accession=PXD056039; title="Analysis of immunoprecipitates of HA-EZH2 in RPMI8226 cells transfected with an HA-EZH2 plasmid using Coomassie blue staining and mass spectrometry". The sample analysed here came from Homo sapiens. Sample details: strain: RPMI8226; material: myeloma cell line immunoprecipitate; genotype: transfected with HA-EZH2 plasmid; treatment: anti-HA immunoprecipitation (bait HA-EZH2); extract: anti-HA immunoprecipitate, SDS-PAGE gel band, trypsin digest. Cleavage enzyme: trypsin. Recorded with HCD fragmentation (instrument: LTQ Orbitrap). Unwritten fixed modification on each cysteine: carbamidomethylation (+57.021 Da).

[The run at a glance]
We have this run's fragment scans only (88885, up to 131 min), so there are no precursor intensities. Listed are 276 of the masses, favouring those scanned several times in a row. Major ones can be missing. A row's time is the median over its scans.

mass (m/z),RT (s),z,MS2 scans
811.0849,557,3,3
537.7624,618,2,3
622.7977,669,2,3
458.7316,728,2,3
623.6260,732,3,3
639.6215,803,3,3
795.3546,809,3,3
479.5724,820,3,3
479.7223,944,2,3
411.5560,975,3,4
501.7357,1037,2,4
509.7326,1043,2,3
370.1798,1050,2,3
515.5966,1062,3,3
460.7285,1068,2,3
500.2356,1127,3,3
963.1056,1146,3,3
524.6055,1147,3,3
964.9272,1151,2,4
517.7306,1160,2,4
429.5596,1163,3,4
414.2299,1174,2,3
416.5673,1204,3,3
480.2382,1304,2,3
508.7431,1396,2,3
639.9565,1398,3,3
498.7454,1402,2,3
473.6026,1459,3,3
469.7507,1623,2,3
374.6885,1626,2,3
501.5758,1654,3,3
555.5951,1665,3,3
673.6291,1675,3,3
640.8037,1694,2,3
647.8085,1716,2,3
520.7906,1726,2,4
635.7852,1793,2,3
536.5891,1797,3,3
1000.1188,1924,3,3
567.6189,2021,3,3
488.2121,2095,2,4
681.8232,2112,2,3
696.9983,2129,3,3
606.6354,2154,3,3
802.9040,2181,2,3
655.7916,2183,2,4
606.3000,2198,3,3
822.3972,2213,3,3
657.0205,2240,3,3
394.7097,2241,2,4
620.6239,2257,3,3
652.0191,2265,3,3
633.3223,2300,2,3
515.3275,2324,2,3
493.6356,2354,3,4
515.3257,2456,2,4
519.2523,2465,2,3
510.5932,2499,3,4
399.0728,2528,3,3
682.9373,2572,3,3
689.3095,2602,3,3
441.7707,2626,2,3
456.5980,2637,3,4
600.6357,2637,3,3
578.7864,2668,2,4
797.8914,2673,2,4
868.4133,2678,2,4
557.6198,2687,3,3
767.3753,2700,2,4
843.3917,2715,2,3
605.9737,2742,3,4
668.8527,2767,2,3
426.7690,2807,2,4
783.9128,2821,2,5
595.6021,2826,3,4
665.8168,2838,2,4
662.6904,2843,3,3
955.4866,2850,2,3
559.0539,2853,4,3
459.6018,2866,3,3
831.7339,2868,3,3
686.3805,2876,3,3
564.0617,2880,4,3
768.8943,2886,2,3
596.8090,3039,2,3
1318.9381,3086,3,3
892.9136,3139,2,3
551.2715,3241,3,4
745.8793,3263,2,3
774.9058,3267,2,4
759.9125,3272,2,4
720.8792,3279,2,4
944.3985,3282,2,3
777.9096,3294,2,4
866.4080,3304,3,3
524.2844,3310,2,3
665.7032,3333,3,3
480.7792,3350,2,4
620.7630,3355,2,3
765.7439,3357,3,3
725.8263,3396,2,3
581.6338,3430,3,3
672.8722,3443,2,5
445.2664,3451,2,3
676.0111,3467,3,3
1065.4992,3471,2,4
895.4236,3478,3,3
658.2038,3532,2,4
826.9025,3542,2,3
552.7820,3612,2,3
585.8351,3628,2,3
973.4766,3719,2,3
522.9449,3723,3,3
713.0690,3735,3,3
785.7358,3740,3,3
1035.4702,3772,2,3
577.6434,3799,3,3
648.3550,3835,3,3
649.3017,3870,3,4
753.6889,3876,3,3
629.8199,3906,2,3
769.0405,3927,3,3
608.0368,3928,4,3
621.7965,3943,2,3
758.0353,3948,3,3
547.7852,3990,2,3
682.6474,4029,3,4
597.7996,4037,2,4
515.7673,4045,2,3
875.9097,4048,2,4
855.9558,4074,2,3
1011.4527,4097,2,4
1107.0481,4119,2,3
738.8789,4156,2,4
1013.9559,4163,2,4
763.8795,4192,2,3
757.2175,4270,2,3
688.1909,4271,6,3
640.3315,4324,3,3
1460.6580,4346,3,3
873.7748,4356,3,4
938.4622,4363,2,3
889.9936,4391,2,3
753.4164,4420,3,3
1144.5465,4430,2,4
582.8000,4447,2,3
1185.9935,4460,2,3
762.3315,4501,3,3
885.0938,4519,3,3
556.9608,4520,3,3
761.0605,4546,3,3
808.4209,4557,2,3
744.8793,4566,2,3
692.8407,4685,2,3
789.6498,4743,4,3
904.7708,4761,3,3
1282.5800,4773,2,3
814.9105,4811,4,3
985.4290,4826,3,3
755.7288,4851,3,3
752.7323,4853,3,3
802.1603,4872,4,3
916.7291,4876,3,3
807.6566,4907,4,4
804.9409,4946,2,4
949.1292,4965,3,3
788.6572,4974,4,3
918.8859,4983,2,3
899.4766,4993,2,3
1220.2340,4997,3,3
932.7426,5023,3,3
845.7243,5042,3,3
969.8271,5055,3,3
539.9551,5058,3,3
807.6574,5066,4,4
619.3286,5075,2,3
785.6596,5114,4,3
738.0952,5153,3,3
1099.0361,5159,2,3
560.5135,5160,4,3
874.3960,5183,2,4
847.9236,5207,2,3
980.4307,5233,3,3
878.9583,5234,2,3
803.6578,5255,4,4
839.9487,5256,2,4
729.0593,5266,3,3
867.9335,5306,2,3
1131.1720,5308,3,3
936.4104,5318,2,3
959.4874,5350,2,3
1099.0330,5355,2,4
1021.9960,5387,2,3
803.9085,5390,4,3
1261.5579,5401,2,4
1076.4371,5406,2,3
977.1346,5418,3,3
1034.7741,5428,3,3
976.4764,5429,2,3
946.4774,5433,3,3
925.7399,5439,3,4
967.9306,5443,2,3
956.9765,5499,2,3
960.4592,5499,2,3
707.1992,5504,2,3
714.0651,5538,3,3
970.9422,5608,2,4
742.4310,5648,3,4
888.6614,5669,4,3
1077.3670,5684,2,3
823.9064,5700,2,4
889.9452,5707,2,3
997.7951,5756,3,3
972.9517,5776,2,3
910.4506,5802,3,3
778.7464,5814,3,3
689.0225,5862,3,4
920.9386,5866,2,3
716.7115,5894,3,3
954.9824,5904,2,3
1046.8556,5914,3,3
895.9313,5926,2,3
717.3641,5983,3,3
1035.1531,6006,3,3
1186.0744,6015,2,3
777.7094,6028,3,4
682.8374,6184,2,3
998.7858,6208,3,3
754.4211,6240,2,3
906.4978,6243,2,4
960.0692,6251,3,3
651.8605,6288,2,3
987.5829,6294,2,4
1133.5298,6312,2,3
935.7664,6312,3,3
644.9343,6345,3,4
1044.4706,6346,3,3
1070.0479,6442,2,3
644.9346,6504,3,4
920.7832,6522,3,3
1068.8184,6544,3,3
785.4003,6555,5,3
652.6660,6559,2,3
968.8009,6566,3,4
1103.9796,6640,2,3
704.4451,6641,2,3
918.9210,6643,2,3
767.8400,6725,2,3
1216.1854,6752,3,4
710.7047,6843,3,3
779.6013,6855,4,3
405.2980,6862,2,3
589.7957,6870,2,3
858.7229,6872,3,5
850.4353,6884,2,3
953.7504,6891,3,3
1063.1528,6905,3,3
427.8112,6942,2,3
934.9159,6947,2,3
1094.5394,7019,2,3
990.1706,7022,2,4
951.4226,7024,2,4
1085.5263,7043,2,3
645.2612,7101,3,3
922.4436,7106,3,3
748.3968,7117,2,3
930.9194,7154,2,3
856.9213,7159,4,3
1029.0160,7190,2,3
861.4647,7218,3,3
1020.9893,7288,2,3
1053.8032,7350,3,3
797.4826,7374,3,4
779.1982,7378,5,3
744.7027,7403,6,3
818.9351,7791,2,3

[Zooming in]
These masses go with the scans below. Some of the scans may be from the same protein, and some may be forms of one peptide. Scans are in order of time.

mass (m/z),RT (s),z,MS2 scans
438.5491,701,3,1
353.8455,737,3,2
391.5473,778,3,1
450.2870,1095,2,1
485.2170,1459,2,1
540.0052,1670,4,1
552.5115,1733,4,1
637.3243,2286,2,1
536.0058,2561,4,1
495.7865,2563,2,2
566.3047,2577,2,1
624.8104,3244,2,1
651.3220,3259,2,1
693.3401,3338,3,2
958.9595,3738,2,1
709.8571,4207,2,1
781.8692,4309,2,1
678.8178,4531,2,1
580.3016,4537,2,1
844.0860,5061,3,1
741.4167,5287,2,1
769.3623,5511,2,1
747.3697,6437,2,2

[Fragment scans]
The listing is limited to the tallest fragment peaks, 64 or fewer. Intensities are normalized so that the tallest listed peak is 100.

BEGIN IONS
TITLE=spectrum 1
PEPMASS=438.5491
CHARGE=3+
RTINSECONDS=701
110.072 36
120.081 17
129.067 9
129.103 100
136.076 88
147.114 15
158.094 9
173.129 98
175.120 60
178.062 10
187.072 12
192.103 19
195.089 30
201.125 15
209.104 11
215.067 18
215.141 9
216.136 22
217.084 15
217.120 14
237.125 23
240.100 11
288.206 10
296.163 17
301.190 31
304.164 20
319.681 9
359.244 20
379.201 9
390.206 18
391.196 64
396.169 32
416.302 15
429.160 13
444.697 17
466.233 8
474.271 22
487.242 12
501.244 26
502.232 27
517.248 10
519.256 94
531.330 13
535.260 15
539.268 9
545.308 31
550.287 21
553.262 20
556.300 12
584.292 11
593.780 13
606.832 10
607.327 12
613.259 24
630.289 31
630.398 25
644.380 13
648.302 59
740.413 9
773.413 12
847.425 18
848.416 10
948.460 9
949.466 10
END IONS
Top candidate: SKYSSLEQSER, secure
Protein: Snurportin-1 (SNUPN, O95149)
Explained peaks:
| m/z | ion |
|---|---|
| 136.076 | immonium Y |
| 158.094 | y1-NH3 |
| 175.120 | y1 |
| 216.136 | b2 |
| 304.164 | y2 |
| 379.201 | b3 |
| 391.196 | y3 |
| 466.233 | b4 |
| 501.244 | y4-H2O |
| 502.232 | y4-NH3 |
| 519.256 | y4 |
| 535.260 | b5-H2O |
| 553.262 | b5 |
| 630.289 | y5-H2O |
| 648.302 | y5 |
| 848.416 | y7 |

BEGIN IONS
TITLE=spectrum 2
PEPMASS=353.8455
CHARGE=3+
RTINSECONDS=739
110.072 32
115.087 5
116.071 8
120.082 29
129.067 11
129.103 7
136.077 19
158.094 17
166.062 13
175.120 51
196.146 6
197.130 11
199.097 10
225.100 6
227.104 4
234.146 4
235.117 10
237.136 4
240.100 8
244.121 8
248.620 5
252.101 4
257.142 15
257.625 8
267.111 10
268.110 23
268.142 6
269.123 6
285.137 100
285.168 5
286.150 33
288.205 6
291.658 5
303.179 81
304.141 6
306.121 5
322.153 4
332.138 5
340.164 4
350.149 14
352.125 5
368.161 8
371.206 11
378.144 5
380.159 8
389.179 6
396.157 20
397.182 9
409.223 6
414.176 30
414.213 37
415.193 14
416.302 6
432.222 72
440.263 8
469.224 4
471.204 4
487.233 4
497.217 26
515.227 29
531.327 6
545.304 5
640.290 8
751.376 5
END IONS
Top candidate: FHETLEQR, secure
Protein: HAUS augmin-like complex subunit 4 (HAUS4, Q9H6D7)
Explained peaks:
| m/z | ion |
|---|---|
| 110.072 | immonium H |
| 120.082 | immonium F |
| 158.094 | y1-NH3 |
| 175.120 | y1 |
| 257.142 | a2 |
| 267.111 | HE internal |
| 285.137 | b2 |
| 285.168 | y2-H2O |
| 286.150 | y2-NH3 |
| 303.179 | y2 |
| 350.149 | HET-H2O internal |
| 368.161 | HET internal |
| 414.176 | b3 |
| 414.213 | y3-H2O |
| 415.193 | y3-NH3 |
| 432.222 | y3 |
| 487.233 | a4 |
| 497.217 | b4-H2O |
| 515.227 | b4 |
| 545.304 | y4 |

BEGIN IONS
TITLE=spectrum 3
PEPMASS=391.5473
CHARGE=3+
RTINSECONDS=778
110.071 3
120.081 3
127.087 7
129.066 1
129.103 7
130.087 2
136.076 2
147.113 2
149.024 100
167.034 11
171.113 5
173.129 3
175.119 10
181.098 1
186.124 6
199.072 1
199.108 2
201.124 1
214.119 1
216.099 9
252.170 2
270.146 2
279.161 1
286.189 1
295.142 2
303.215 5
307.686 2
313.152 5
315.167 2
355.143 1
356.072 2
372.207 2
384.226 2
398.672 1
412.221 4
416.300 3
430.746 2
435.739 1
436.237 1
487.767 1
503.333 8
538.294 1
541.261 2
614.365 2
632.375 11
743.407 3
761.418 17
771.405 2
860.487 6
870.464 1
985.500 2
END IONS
Top candidate: PTNVEESLKR, secure
Protein: Tropomodulin-3 (TMOD3, Q9NYL9)
Explained peaks:
| m/z | ion |
|---|---|
| 171.113 | a2 |
| 175.119 | y1 |
| 181.098 | b2-H2O |
| 199.108 | b2 |
| 252.170 | y4 2+ |
| 286.189 | y2-NH3 |
| 295.142 | b3-H2O |
| 303.215 | y2 |
| 307.686 | y5-H2O 2+ |
| 313.152 | b3 |
| 315.167 | TNV internal |
| 372.207 | y6-H2O 2+ |
| 384.226 | a4 |
| 412.221 | b4 |
| 416.300 | y3 |
| 430.746 | y7 2+ |
| 487.767 | y8 2+ |
| 503.333 | y4 |
| 538.294 | y9 2+ |
| 541.261 | b5 |
| 614.365 | y5-H2O |
| 632.375 | y5 |
| 743.407 | y6-H2O |
| 761.418 | y6 |
| 860.487 | y7 |

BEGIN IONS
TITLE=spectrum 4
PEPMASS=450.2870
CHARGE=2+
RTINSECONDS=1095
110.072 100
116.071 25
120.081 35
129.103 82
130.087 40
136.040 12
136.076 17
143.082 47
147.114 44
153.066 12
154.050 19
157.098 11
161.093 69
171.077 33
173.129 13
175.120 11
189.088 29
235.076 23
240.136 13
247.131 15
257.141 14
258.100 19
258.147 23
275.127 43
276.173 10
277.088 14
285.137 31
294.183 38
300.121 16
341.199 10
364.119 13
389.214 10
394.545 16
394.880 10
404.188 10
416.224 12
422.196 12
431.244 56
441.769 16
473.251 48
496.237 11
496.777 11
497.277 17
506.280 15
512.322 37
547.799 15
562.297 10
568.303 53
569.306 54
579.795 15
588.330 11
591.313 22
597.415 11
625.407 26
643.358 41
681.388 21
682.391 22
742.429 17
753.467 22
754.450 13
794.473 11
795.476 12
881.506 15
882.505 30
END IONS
Top candidate: RLLELQK, favoured
Protein: Snurportin-1 (SNUPN, O95149), if the peptide is right
Explained peaks:
| m/z | ion |
|---|---|
| 129.103 | y1-H2O |
| 130.087 | y1-NH3 |
| 147.114 | y1 |
| 258.147 | y2-NH3 |
| 441.769 | precursor-NH3 2+ |
| 512.322 | b4 |
| 625.407 | b5 |
| 753.467 | b6 |

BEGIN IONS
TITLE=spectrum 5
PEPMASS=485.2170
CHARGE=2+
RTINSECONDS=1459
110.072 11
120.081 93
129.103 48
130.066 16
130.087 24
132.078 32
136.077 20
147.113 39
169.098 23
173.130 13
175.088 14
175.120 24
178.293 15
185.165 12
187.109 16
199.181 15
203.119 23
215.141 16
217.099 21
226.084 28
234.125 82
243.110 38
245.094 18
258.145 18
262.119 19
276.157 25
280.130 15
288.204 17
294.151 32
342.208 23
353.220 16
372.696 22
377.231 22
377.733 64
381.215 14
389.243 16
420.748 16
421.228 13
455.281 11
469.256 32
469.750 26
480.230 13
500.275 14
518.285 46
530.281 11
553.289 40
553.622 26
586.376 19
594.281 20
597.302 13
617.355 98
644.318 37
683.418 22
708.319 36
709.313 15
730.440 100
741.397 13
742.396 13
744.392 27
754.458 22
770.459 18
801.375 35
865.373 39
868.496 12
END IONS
Top candidate: NFNNWM[+15.9949]K, secure
Protein: mRNA cap guanine-N(7) methyltransferase (RNMT, O43148)
Explained peaks:
| m/z | ion |
|---|---|
| 120.081 | immonium F |
| 129.103 | y1-H2O |
| 130.087 | y1-NH3 |
| 147.113 | y1 |
| 234.125 | a2 |
| 245.094 | b2-NH3 |
| 262.119 | b2 |
| 294.151 | y2 |
| 480.230 | y3 |
| 594.281 | y4 |
| 644.318 | y5-CH4SO |
| 708.319 | y5 |

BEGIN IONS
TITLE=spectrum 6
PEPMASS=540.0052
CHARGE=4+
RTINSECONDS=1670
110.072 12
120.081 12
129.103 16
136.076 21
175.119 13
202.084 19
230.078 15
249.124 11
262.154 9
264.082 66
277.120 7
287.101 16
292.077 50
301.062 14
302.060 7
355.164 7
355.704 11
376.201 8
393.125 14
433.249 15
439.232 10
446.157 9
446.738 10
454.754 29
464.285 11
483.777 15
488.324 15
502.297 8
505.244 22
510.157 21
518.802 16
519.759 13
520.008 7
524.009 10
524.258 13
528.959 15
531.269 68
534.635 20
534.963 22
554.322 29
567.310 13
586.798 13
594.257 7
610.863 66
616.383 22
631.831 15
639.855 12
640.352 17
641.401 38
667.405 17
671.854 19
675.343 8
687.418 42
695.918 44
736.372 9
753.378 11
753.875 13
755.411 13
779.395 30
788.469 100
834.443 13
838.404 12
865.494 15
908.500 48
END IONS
Top candidate: DRLEGAIHLQEQDM[+15.9949]ENSR, probable
Protein: HAUS augmin-like complex subunit 4 (HAUS4, Q9H6D7)
Explained peaks:
| m/z | ion |
|---|---|
| 110.072 | immonium H |
| 175.119 | y1 |
| 249.124 | b4-NH3 2+ |
| 262.154 | y2 |
| 376.201 | y3 |
| 446.738 | b8 2+ |
| 505.244 | y4 |
| 524.009 | precursor-CH4SO 4+ |
| 524.258 | precursor-CH4SO 4+ 13C |
| 567.310 | b10 2+ |
| 631.831 | b11 2+ |
| 753.378 | b13 2+ |
| 753.875 | b13 2+ 13C |
| 755.411 | b7 |

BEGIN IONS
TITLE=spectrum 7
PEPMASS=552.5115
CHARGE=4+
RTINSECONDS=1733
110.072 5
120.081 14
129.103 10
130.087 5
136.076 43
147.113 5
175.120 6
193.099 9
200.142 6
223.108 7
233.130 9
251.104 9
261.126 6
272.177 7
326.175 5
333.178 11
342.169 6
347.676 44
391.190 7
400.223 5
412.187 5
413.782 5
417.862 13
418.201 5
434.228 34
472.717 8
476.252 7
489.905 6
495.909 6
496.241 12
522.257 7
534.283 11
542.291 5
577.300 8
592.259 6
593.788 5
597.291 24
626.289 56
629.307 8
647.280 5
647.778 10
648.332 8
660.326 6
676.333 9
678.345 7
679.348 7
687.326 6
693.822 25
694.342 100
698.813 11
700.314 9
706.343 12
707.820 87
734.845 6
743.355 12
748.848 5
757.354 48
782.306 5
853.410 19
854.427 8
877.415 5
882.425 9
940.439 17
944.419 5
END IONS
Top candidate: [+27.9949]-EALEHKDREDYVPYTGEK, favoured
Protein: Tropomodulin-3 (TMOD3, Q9NYL9), if the peptide is right
Explained peaks:
| m/z | ion |
|---|---|
| 110.072 | immonium H |
| 129.103 | y1-H2O |
| 130.087 | y1-NH3 |
| 136.076 | immonium Y |
| 147.113 | y1 |
| 233.130 | PY-CO internal |
| 261.126 | PY internal |
| 333.178 | y3 |
| 342.169 | b3 |
| 347.676 | y6 2+ |
| 417.862 | b10 3+ |
| 434.228 | y4 |
| 592.259 | y10-NH3 2+ |
| 597.291 | y5 |
| 626.289 | b10 2+ |
| 660.326 | y16 3+ |
| 676.333 | y6-H2O |
| 694.342 | y6 |
| 698.813 | b11-H2O 2+ |
| 707.820 | b11 2+ |
| 748.848 | b12-NH3 2+ |
| 757.354 | b12 2+ |

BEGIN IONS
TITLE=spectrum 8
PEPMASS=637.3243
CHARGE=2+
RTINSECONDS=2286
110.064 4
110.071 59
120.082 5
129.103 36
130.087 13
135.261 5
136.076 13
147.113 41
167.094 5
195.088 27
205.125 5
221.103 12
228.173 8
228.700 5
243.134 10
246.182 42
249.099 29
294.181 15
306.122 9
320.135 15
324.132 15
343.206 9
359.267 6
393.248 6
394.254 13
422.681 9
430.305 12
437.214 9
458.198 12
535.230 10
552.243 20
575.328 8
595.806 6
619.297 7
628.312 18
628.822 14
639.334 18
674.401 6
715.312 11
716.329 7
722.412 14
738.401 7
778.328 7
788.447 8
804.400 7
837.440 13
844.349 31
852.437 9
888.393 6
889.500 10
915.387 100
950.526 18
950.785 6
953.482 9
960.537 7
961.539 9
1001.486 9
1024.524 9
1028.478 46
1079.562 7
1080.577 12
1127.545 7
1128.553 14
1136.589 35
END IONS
Top candidate: HGEIDYEAIVK, secure
Protein: 26S proteasome regulatory subunit 10B (PSMC6, P62333)
Explained peaks:
| m/z | ion |
|---|---|
| 110.071 | immonium H |
| 129.103 | y1-H2O |
| 130.087 | y1-NH3 |
| 136.076 | immonium Y |
| 147.113 | y1 |
| 167.094 | a2 |
| 195.088 | b2 |
| 228.173 | y2-H2O |
| 243.134 | EI internal |
| 246.182 | y2 |
| 306.122 | b3-H2O |
| 324.132 | b3 |
| 359.267 | y3 |
| 422.681 | b7 2+ |
| 430.305 | y4 |
| 437.214 | b4 |
| 458.198 | b8 2+ |
| 552.243 | b5 |
| 628.822 | precursor-NH3 2+ |
| 715.312 | b6 |
| 722.412 | y6 |
| 837.440 | y7 |
| 844.349 | b7 |
| 915.387 | b8 |
| 950.526 | y8 |
| 1028.478 | b9 |
| 1079.562 | y9 |
| 1127.545 | b10 |
| 1136.589 | y10 |

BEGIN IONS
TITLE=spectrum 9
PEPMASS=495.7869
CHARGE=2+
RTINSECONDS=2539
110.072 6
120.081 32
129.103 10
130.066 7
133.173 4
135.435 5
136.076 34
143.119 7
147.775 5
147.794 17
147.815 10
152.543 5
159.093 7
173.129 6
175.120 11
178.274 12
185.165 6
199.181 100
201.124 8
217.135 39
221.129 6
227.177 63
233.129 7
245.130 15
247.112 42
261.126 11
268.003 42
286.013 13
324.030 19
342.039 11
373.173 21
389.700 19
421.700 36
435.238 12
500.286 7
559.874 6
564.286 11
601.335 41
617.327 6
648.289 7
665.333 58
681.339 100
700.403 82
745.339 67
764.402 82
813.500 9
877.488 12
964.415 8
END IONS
Top candidate: LLVTELM[+15.9949]R, secure
Protein: HAUS augmin-like complex subunit 4 (HAUS4, Q9H6D7)
Explained peaks:
| m/z | ion |
|---|---|
| 175.120 | y1 |
| 199.181 | a2 |
| 227.177 | b2 |
| 435.238 | y3 |
| 500.286 | y4-CH4SO |
| 564.286 | y4 |
| 601.335 | y5-CH4SO |
| 665.333 | y5 |
| 700.403 | y6-CH4SO |
| 764.402 | y6 |
| 877.488 | y7 |

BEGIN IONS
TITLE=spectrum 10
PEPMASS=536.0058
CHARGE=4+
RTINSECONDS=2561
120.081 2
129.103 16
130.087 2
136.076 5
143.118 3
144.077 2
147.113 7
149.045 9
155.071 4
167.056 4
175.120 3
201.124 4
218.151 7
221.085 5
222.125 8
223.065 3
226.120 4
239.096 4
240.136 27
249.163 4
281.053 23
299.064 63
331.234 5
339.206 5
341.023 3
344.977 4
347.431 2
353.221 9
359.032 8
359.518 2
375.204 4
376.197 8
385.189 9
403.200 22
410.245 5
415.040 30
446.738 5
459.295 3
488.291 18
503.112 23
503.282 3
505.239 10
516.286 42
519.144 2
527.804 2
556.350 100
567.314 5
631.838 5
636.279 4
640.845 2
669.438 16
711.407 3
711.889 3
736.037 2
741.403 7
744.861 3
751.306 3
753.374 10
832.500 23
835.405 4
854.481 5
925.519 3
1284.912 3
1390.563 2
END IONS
Relative to scan 6, this peptide measures about 16.00 Da lighter. Shared peaks include scan 6's b8 2+, b10 2+, b11 2+, b13 2+, y1, y3 and y4.
Top candidate: DRLEGAIHLQEQDMENSR, probable
Protein: HAUS augmin-like complex subunit 4 (HAUS4, Q9H6D7)
Explained peaks:
| m/z | ion |
|---|---|
| 175.120 | y1 |
| 376.197 | y3 |
| 446.738 | b8 2+ |
| 503.282 | b9 2+ |
| 505.239 | y4 |
| 567.314 | b10 2+ |
| 631.838 | b11 2+ |
| 636.279 | y5 |
| 744.861 | b13-NH3 2+ |
| 751.306 | y6 |
| 753.374 | b13 2+ |

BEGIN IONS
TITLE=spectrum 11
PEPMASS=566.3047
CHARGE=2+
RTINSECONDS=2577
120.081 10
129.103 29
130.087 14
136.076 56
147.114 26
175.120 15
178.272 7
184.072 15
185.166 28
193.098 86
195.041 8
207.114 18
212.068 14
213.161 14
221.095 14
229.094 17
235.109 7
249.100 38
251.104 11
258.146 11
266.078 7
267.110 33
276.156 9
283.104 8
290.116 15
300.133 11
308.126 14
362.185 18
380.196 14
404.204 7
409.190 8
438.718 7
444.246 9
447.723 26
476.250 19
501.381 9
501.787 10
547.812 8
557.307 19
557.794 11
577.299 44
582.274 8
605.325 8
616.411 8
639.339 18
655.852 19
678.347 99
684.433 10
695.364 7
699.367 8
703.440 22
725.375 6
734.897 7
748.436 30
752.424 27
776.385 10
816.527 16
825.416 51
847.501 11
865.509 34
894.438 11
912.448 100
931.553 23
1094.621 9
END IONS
Top candidate: EHLLSYLEK, secure
Protein: Tropomodulin-3 (TMOD3, Q9NYL9)
Explained peaks:
| m/z | ion |
|---|---|
| 129.103 | y1-H2O |
| 130.087 | y1-NH3 |
| 136.076 | immonium Y |
| 147.114 | y1 |
| 249.100 | b2-H2O |
| 258.146 | y2-H2O |
| 267.110 | b2 |
| 276.156 | y2 |
| 362.185 | b3-H2O |
| 380.196 | b3 |
| 501.787 | y8 2+ |
| 557.307 | precursor-H2O 2+ |
| 557.794 | precursor-NH3 2+ |
| 639.339 | y5 |
| 752.424 | y6 |
| 847.501 | y7-H2O |
| 865.509 | y7 |
Another precursor seems to contribute: GYSFTTTAER (2+), giving y1 175.120, b2 221.095, b3 308.126, y4 476.250, y5 577.299, y6 678.347, y7 825.416, y8 912.448

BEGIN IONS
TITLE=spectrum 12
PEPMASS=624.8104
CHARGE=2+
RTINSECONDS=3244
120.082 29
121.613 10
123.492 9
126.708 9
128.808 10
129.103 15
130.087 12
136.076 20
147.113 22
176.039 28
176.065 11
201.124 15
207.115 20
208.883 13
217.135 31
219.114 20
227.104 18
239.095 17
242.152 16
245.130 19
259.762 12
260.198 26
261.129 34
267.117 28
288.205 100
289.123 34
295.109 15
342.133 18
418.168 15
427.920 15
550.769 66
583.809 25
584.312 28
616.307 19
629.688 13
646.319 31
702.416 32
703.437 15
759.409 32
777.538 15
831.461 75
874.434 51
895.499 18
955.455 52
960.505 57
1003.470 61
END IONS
Top candidate: [+27.9949]-M[+15.9949]LEENTNILK, probable
Protein: Tropomodulin-3 (TMOD3, Q9NYL9)
Explained peaks:
| m/z | ion |
|---|---|
| 129.103 | y1-H2O |
| 130.087 | y1-NH3 |
| 147.113 | y1 |
| 176.039 | b1 |
| 260.198 | y2 |
| 261.129 | a2 |
| 289.123 | b2 |
| 418.168 | b3 |
| 616.307 | precursor-NH3 2+ |
| 702.416 | y6 |
| 831.461 | y7 |
| 960.505 | y8 |

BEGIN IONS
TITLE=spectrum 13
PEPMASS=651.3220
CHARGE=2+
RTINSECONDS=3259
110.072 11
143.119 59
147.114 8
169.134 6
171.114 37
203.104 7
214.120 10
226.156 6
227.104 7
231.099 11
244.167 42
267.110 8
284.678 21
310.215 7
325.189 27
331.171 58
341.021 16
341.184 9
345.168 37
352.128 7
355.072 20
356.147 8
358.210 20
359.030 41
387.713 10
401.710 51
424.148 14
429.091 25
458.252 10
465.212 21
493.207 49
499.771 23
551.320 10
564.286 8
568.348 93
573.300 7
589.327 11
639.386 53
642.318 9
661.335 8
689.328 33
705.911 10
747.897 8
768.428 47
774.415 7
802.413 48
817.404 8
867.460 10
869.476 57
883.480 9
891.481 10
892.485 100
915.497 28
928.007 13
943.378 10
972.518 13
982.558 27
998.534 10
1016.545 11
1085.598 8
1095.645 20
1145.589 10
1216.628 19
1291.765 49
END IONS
Top candidate: no peptide assigned

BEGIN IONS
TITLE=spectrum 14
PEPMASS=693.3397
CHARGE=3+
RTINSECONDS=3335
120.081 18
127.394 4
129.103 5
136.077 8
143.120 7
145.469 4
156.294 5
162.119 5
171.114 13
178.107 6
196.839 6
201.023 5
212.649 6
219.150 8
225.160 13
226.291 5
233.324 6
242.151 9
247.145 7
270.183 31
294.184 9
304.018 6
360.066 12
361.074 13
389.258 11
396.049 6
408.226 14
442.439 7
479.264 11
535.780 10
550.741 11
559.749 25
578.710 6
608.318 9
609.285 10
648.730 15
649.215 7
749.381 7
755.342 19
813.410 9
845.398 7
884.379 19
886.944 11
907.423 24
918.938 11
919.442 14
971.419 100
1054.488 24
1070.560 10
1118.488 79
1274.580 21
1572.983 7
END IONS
Top candidate: GAIFEEM[+15.9949]LTPLHM[+15.9949]SQSVR, uncertain
Protein: BTB/POZ domain-containing protein KCTD9 (KCTD9, Q7L273), if the peptide is right
Explained peaks:
| m/z | ion |
|---|---|
| 120.081 | immonium F |
| 242.151 | b3 |
| 535.780 | y9 2+ |
| 845.398 | y14 2+ |
| 886.944 | y15-CH4SO 2+ |
| 907.423 | b8 |
| 918.938 | y15 2+ |
| 919.442 | y15 2+ 13C |
| 1070.560 | y9 |
Another precursor seems to contribute: LGVFSEM[+15.9949]EANFK (2+), giving b2 171.114, b3 270.183, y2 294.184, y3 408.226, y4 479.264, y6 755.342, y7 884.379, y8 971.419, y9 1118.488, y11 1274.580

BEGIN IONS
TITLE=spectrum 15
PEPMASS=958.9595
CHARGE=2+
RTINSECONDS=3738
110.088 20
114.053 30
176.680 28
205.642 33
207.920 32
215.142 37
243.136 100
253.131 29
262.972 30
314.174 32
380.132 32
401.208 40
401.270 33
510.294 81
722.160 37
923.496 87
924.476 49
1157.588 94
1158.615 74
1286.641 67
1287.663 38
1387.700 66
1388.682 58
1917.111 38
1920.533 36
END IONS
Top candidate: LEASETESFGNEIYTVK, secure
Protein: mRNA cap guanine-N(7) methyltransferase (RNMT, O43148)
Explained peaks:
| m/z | ion |
|---|---|
| 215.142 | a2 |
| 243.136 | b2 |
| 314.174 | b3 |
| 401.208 | b4 |
| 510.294 | y4 |
| 923.496 | y8 |
| 1157.588 | y10 |
| 1286.641 | y11 |
| 1387.700 | y12 |

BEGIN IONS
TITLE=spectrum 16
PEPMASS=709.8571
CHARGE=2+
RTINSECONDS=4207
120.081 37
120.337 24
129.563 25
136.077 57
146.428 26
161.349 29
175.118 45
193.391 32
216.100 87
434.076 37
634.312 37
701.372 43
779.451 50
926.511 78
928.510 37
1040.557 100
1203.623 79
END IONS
Top candidate: TNYNFQYISLR, secure
Protein: Glycerol-3-phosphate acyltransferase 4 (GPAT4, Q86UL3)
Explained peaks:
| m/z | ion |
|---|---|
| 120.081 | immonium F |
| 136.077 | immonium Y |
| 175.118 | y1 |
| 216.100 | b2 |
| 779.451 | y6 |
| 926.511 | y7 |
| 1040.557 | y8 |
| 1203.623 | y9 |

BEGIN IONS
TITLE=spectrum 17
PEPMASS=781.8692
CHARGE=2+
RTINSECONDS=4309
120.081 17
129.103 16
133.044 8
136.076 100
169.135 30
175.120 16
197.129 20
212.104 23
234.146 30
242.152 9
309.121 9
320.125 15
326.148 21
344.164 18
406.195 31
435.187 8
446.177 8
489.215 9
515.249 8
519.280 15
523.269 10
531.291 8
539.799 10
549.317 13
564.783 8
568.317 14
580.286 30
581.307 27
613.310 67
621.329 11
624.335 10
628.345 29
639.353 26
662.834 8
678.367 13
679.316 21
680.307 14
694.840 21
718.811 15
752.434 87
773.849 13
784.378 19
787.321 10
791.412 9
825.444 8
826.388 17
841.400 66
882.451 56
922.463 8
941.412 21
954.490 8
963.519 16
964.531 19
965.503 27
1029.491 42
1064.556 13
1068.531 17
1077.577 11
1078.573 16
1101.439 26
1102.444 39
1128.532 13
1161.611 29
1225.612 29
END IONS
Top candidate: SSYPVM[+15.9949]GFEFQVR, secure
Protein: WD repeat and FYVE domain-containing protein 1 (WDFY1, Q8IWB7)
Explained peaks:
| m/z | ion |
|---|---|
| 120.081 | immonium F |
| 136.076 | immonium Y |
| 175.120 | y1 |
| 320.125 | b3-H2O |
| 344.164 | PVM[+15.9949] internal |
| 435.187 | b4 |
| 515.249 | y8 2+ |
| 549.317 | y4 |
| 564.783 | y9 2+ |
| 581.307 | y10-CH4SO 2+ |
| 613.310 | y10 2+ |
| 678.367 | y5 |
| 694.840 | y11 2+ |
| 882.451 | y7 |
| 1029.491 | y8 |
| 1064.556 | y9-CH4SO |
| 1161.611 | y10-CH4SO |
| 1225.612 | y10 |
Another precursor seems to contribute: KGPDGLALPNNYCDFCLGDSK (3+), giving y2 234.146, y4 406.195, y5 519.280, b7 639.353, y6 679.316, b8 752.434, y8 941.412, b11 1077.577, y9 1101.439

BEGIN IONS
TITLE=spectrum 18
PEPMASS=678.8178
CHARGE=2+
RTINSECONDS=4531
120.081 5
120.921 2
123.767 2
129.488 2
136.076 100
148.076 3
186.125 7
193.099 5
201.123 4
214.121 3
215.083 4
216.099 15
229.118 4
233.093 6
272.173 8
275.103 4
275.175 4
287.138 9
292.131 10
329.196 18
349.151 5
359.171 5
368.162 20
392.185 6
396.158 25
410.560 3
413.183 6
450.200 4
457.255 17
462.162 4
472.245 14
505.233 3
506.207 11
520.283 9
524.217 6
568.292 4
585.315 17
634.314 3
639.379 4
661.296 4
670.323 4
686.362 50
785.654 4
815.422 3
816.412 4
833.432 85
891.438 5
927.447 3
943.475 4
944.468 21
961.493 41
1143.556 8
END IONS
Top candidate: [+27.9949]-FGYQFTQQGPR, probable
Protein: Tropomodulin-3 (TMOD3, Q9NYL9)
Explained peaks:
| m/z | ion |
|---|---|
| 120.081 | immonium F |
| 136.076 | immonium Y |
| 148.076 | a1 |
| 215.083 | b2-H2O |
| 233.093 | b2 |
| 272.173 | y2 |
| 292.131 | YQ internal |
| 329.196 | y3 |
| 349.151 | GYQ internal |
| 368.162 | a3 |
| 396.158 | b3 |
| 457.255 | y4 |
| 472.245 | y8-H2O 2+ |
| 506.207 | b4-H2O |
| 524.217 | b4 |
| 568.292 | y5-NH3 |
| 585.315 | y5 |
| 686.362 | y6 |
| 815.422 | y7-H2O |
| 816.412 | y7-NH3 |
| 833.432 | y7 |
| 943.475 | y8-H2O |
| 944.468 | y8-NH3 |
| 961.493 | y8 |

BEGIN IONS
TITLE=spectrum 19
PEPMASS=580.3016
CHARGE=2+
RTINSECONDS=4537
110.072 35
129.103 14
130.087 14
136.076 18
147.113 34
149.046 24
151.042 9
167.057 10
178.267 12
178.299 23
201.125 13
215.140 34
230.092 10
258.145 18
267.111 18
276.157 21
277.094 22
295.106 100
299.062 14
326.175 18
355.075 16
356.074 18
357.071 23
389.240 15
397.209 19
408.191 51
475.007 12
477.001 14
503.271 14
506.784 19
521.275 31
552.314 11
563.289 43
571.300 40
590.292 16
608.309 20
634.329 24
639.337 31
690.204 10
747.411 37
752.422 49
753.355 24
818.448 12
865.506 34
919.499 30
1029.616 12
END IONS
Relative to scan 11, the neutral mass is about 27.99 Da heavier. Recurring here: scan 11's y1, y2, y5, y6 and y7. Shifted by that mass: scan 11's b2 to 295.106, b3 to 408.191.
Top candidate: [+27.9949]-EHLLSYLEK, probable
Protein: Tropomodulin-3 (TMOD3, Q9NYL9)
Explained peaks:
| m/z | ion |
|---|---|
| 110.072 | immonium H |
| 129.103 | y1-H2O |
| 130.087 | y1-NH3 |
| 136.076 | immonium Y |
| 147.113 | y1 |
| 201.125 | LS internal |
| 258.145 | y2-H2O |
| 267.111 | a2 |
| 276.157 | y2 |
| 277.094 | b2-H2O |
| 295.106 | b2 |
| 389.240 | y3 |
| 408.191 | b3 |
| 521.275 | b4 |
| 571.300 | precursor-H2O 2+ |
| 590.292 | b5-H2O |
| 608.309 | b5 |
| 639.337 | y5 |
| 752.422 | y6 |
| 753.355 | b6-H2O |
| 865.506 | y7 |

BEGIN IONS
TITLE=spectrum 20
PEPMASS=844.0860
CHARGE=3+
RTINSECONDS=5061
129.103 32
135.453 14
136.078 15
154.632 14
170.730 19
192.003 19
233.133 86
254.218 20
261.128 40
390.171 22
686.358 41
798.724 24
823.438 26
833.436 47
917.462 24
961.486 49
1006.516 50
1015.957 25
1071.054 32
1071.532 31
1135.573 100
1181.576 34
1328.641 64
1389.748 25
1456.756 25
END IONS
Compared with scan 18, the neutral mass is about 1173.62 Da heavier. Recurring here: scan 18's y6, y7 and y8.
Top candidate: M[+15.9949]LEENTNILKFGYQFTQQGPR, probable
Protein: Tropomodulin-3 (TMOD3, Q9NYL9)
Explained peaks:
| m/z | ion |
|---|---|
| 136.078 | immonium Y |
| 233.133 | a2 |
| 261.128 | b2 |
| 390.171 | b3 |
| 686.358 | y6 |
| 833.436 | y7 |
| 961.486 | y8 |
| 1006.516 | y17 2+ |
| 1071.054 | y18 2+ |
| 1135.573 | y19 2+ |
| 1181.576 | y10 |
| 1328.641 | y11 |
| 1456.756 | y12 |

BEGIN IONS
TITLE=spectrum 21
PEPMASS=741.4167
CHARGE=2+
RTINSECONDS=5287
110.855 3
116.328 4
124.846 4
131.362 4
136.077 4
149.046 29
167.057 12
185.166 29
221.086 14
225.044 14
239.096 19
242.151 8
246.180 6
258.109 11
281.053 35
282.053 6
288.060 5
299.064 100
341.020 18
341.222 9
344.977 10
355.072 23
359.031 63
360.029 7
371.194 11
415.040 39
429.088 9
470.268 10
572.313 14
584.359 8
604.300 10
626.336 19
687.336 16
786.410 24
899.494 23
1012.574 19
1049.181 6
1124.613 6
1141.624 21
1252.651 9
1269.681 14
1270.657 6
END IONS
Top candidate: VIQELLVDYYVK, secure
Protein: HAUS augmin-like complex subunit 4 (HAUS4, Q9H6D7)
Explained peaks:
| m/z | ion |
|---|---|
| 136.077 | immonium Y |
| 185.166 | a2 |
| 246.180 | y2 |
| 341.222 | b3 |
| 371.194 | IQE internal |
| 470.268 | b4 |
| 572.313 | y4 |
| 626.336 | y10-H2O 2+ |
| 687.336 | y5 |
| 786.410 | y6 |
| 899.494 | y7 |
| 1012.574 | y8 |
| 1124.613 | y9-NH3 |
| 1141.624 | y9 |
| 1252.651 | y10-NH3 |
| 1269.681 | y10 |

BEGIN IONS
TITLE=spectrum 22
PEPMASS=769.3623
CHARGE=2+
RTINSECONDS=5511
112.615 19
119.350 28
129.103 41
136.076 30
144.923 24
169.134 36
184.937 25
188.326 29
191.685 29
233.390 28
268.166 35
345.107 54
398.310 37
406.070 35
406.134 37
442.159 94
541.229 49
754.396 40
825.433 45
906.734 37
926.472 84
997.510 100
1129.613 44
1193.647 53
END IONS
Top candidate: [+27.9949]-SNDPVATAFAEM[+15.9949]LK, uncertain
Protein: Tropomodulin-3 (TMOD3, Q9NYL9), if the peptide is right
Explained peaks:
| m/z | ion |
|---|---|
| 129.103 | y1-H2O |
| 268.166 | PVA internal |
| 345.107 | b3 |
| 442.159 | b4 |
| 541.229 | b5 |
| 754.396 | y6 |
| 825.433 | y7 |
| 926.472 | y8 |
| 997.510 | y9 |
| 1193.647 | y11 |

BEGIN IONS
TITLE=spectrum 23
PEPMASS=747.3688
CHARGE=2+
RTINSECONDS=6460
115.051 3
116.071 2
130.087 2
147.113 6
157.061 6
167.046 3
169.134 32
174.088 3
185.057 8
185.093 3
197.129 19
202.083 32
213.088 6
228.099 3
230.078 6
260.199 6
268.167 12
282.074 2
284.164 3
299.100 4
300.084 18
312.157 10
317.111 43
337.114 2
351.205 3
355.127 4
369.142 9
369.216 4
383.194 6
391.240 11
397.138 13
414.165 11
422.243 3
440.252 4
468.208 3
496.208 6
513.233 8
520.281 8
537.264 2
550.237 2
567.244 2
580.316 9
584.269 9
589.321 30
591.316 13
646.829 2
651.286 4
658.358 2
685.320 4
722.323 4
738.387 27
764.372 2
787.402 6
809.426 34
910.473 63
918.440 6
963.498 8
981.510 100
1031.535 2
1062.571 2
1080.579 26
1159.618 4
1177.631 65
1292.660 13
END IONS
Top candidate: SNDPVATAFAEMLK, secure
Protein: Tropomodulin-3 (TMOD3, Q9NYL9)
Explained peaks:
| m/z | ion |
|---|---|
| 130.087 | y1-NH3 |
| 147.113 | y1 |
| 169.134 | PV-CO internal |
| 174.088 | a2 |
| 185.057 | b2-NH3 |
| 185.093 | DP-CO internal |
| 197.129 | PV internal |
| 202.083 | b2 |
| 213.088 | DP internal |
| 230.078 | ND internal |
| 260.199 | y2 |
| 268.167 | PVA internal |
| 299.100 | b3-H2O |
| 300.084 | b3-NH3 |
| 312.157 | DPV internal |
| 317.111 | b3 |
| 369.216 | PVAT internal |
| 383.194 | DPVA internal |
| 391.240 | y3 |
| 397.138 | b4-NH3 |
| 414.165 | b4 |
| 440.252 | PVATA internal |
| 496.208 | b5-NH3 |
| 513.233 | b5 |
| 520.281 | y4 |
| 567.244 | b6-NH3 |
| 580.316 | y11-H2O 2+ |
| 584.269 | b6 |
| 589.321 | y11 2+ |
| 591.316 | y5 |
| 646.829 | y12 2+ |
| 685.320 | b7 |
| 738.387 | y6 |
| 809.426 | y7 |
| 910.473 | y8 |
| 963.498 | y9-H2O |
| 981.510 | y9 |
| 1062.571 | y10-H2O |
| 1080.579 | y10 |
| 1159.618 | y11-H2O |
| 1177.631 | y11 |
| 1292.660 | y12 |

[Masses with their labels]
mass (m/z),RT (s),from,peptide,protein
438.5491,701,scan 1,SKYSSLEQSER,SNUPN
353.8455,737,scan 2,FHETLEQR,HAUS4
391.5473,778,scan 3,PTNVEESLKR,TMOD3
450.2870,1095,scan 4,RLLELQK (uncertain),"SNUPN, if the peptide is right"
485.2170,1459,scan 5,NFNNWM[+15.9949]K,RNMT
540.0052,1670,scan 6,DRLEGAIHLQEQDM[+15.9949]ENSR,HAUS4
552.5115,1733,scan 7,[+27.9949]-EALEHKDREDYVPYTGEK (uncertain),"TMOD3, if the peptide is right"
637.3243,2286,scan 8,HGEIDYEAIVK,PSMC6
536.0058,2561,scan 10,DRLEGAIHLQEQDMENSR,HAUS4
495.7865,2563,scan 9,LLVTELM[+15.9949]R,HAUS4
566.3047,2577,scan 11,EHLLSYLEK,TMOD3
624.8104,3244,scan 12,[+27.9949]-M[+15.9949]LEENTNILK,TMOD3
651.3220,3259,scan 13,not assigned,-
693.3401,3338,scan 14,GAIFEEM[+15.9949]LTPLHM[+15.9949]SQSVR (uncertain),"KCTD9, if the peptide is right"
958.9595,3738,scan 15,LEASETESFGNEIYTVK,RNMT
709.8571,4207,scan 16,TNYNFQYISLR,GPAT4
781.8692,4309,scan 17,SSYPVM[+15.9949]GFEFQVR,WDFY1
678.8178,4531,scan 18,[+27.9949]-FGYQFTQQGPR,TMOD3
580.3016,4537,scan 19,[+27.9949]-EHLLSYLEK,TMOD3
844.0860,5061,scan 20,M[+15.9949]LEENTNILKFGYQFTQQGPR,TMOD3
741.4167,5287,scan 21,VIQELLVDYYVK,HAUS4
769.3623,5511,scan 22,[+27.9949]-SNDPVATAFAEM[+15.9949]LK (only a guess),"TMOD3, if the peptide is right"
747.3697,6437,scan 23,SNDPVATAFAEMLK,TMOD3

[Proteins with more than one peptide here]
- Scans 2, 6, 9, 10 and 21: 4 peptides of HAUS augmin-like complex subunit 4 (HAUS4, Q9H6D7). These scans cover residues 87-98, 111-126 and 304-321 of its 363 residues.
- Scans 3, 11, 12, 18, 19, 20 and 23: 6 peptides of Tropomodulin-3 (TMOD3, Q9NYL9). These scans cover residues 67-75, 183-192, 239-252 and 308-328 of its 352 residues. Scans 7 and 22 may belong here too.
- Scans 5 and 15: 2 peptides of mRNA cap guanine-N(7) methyltransferase (RNMT, O43148). These scans cover residues 174-180 and 328-344 of its 476 residues.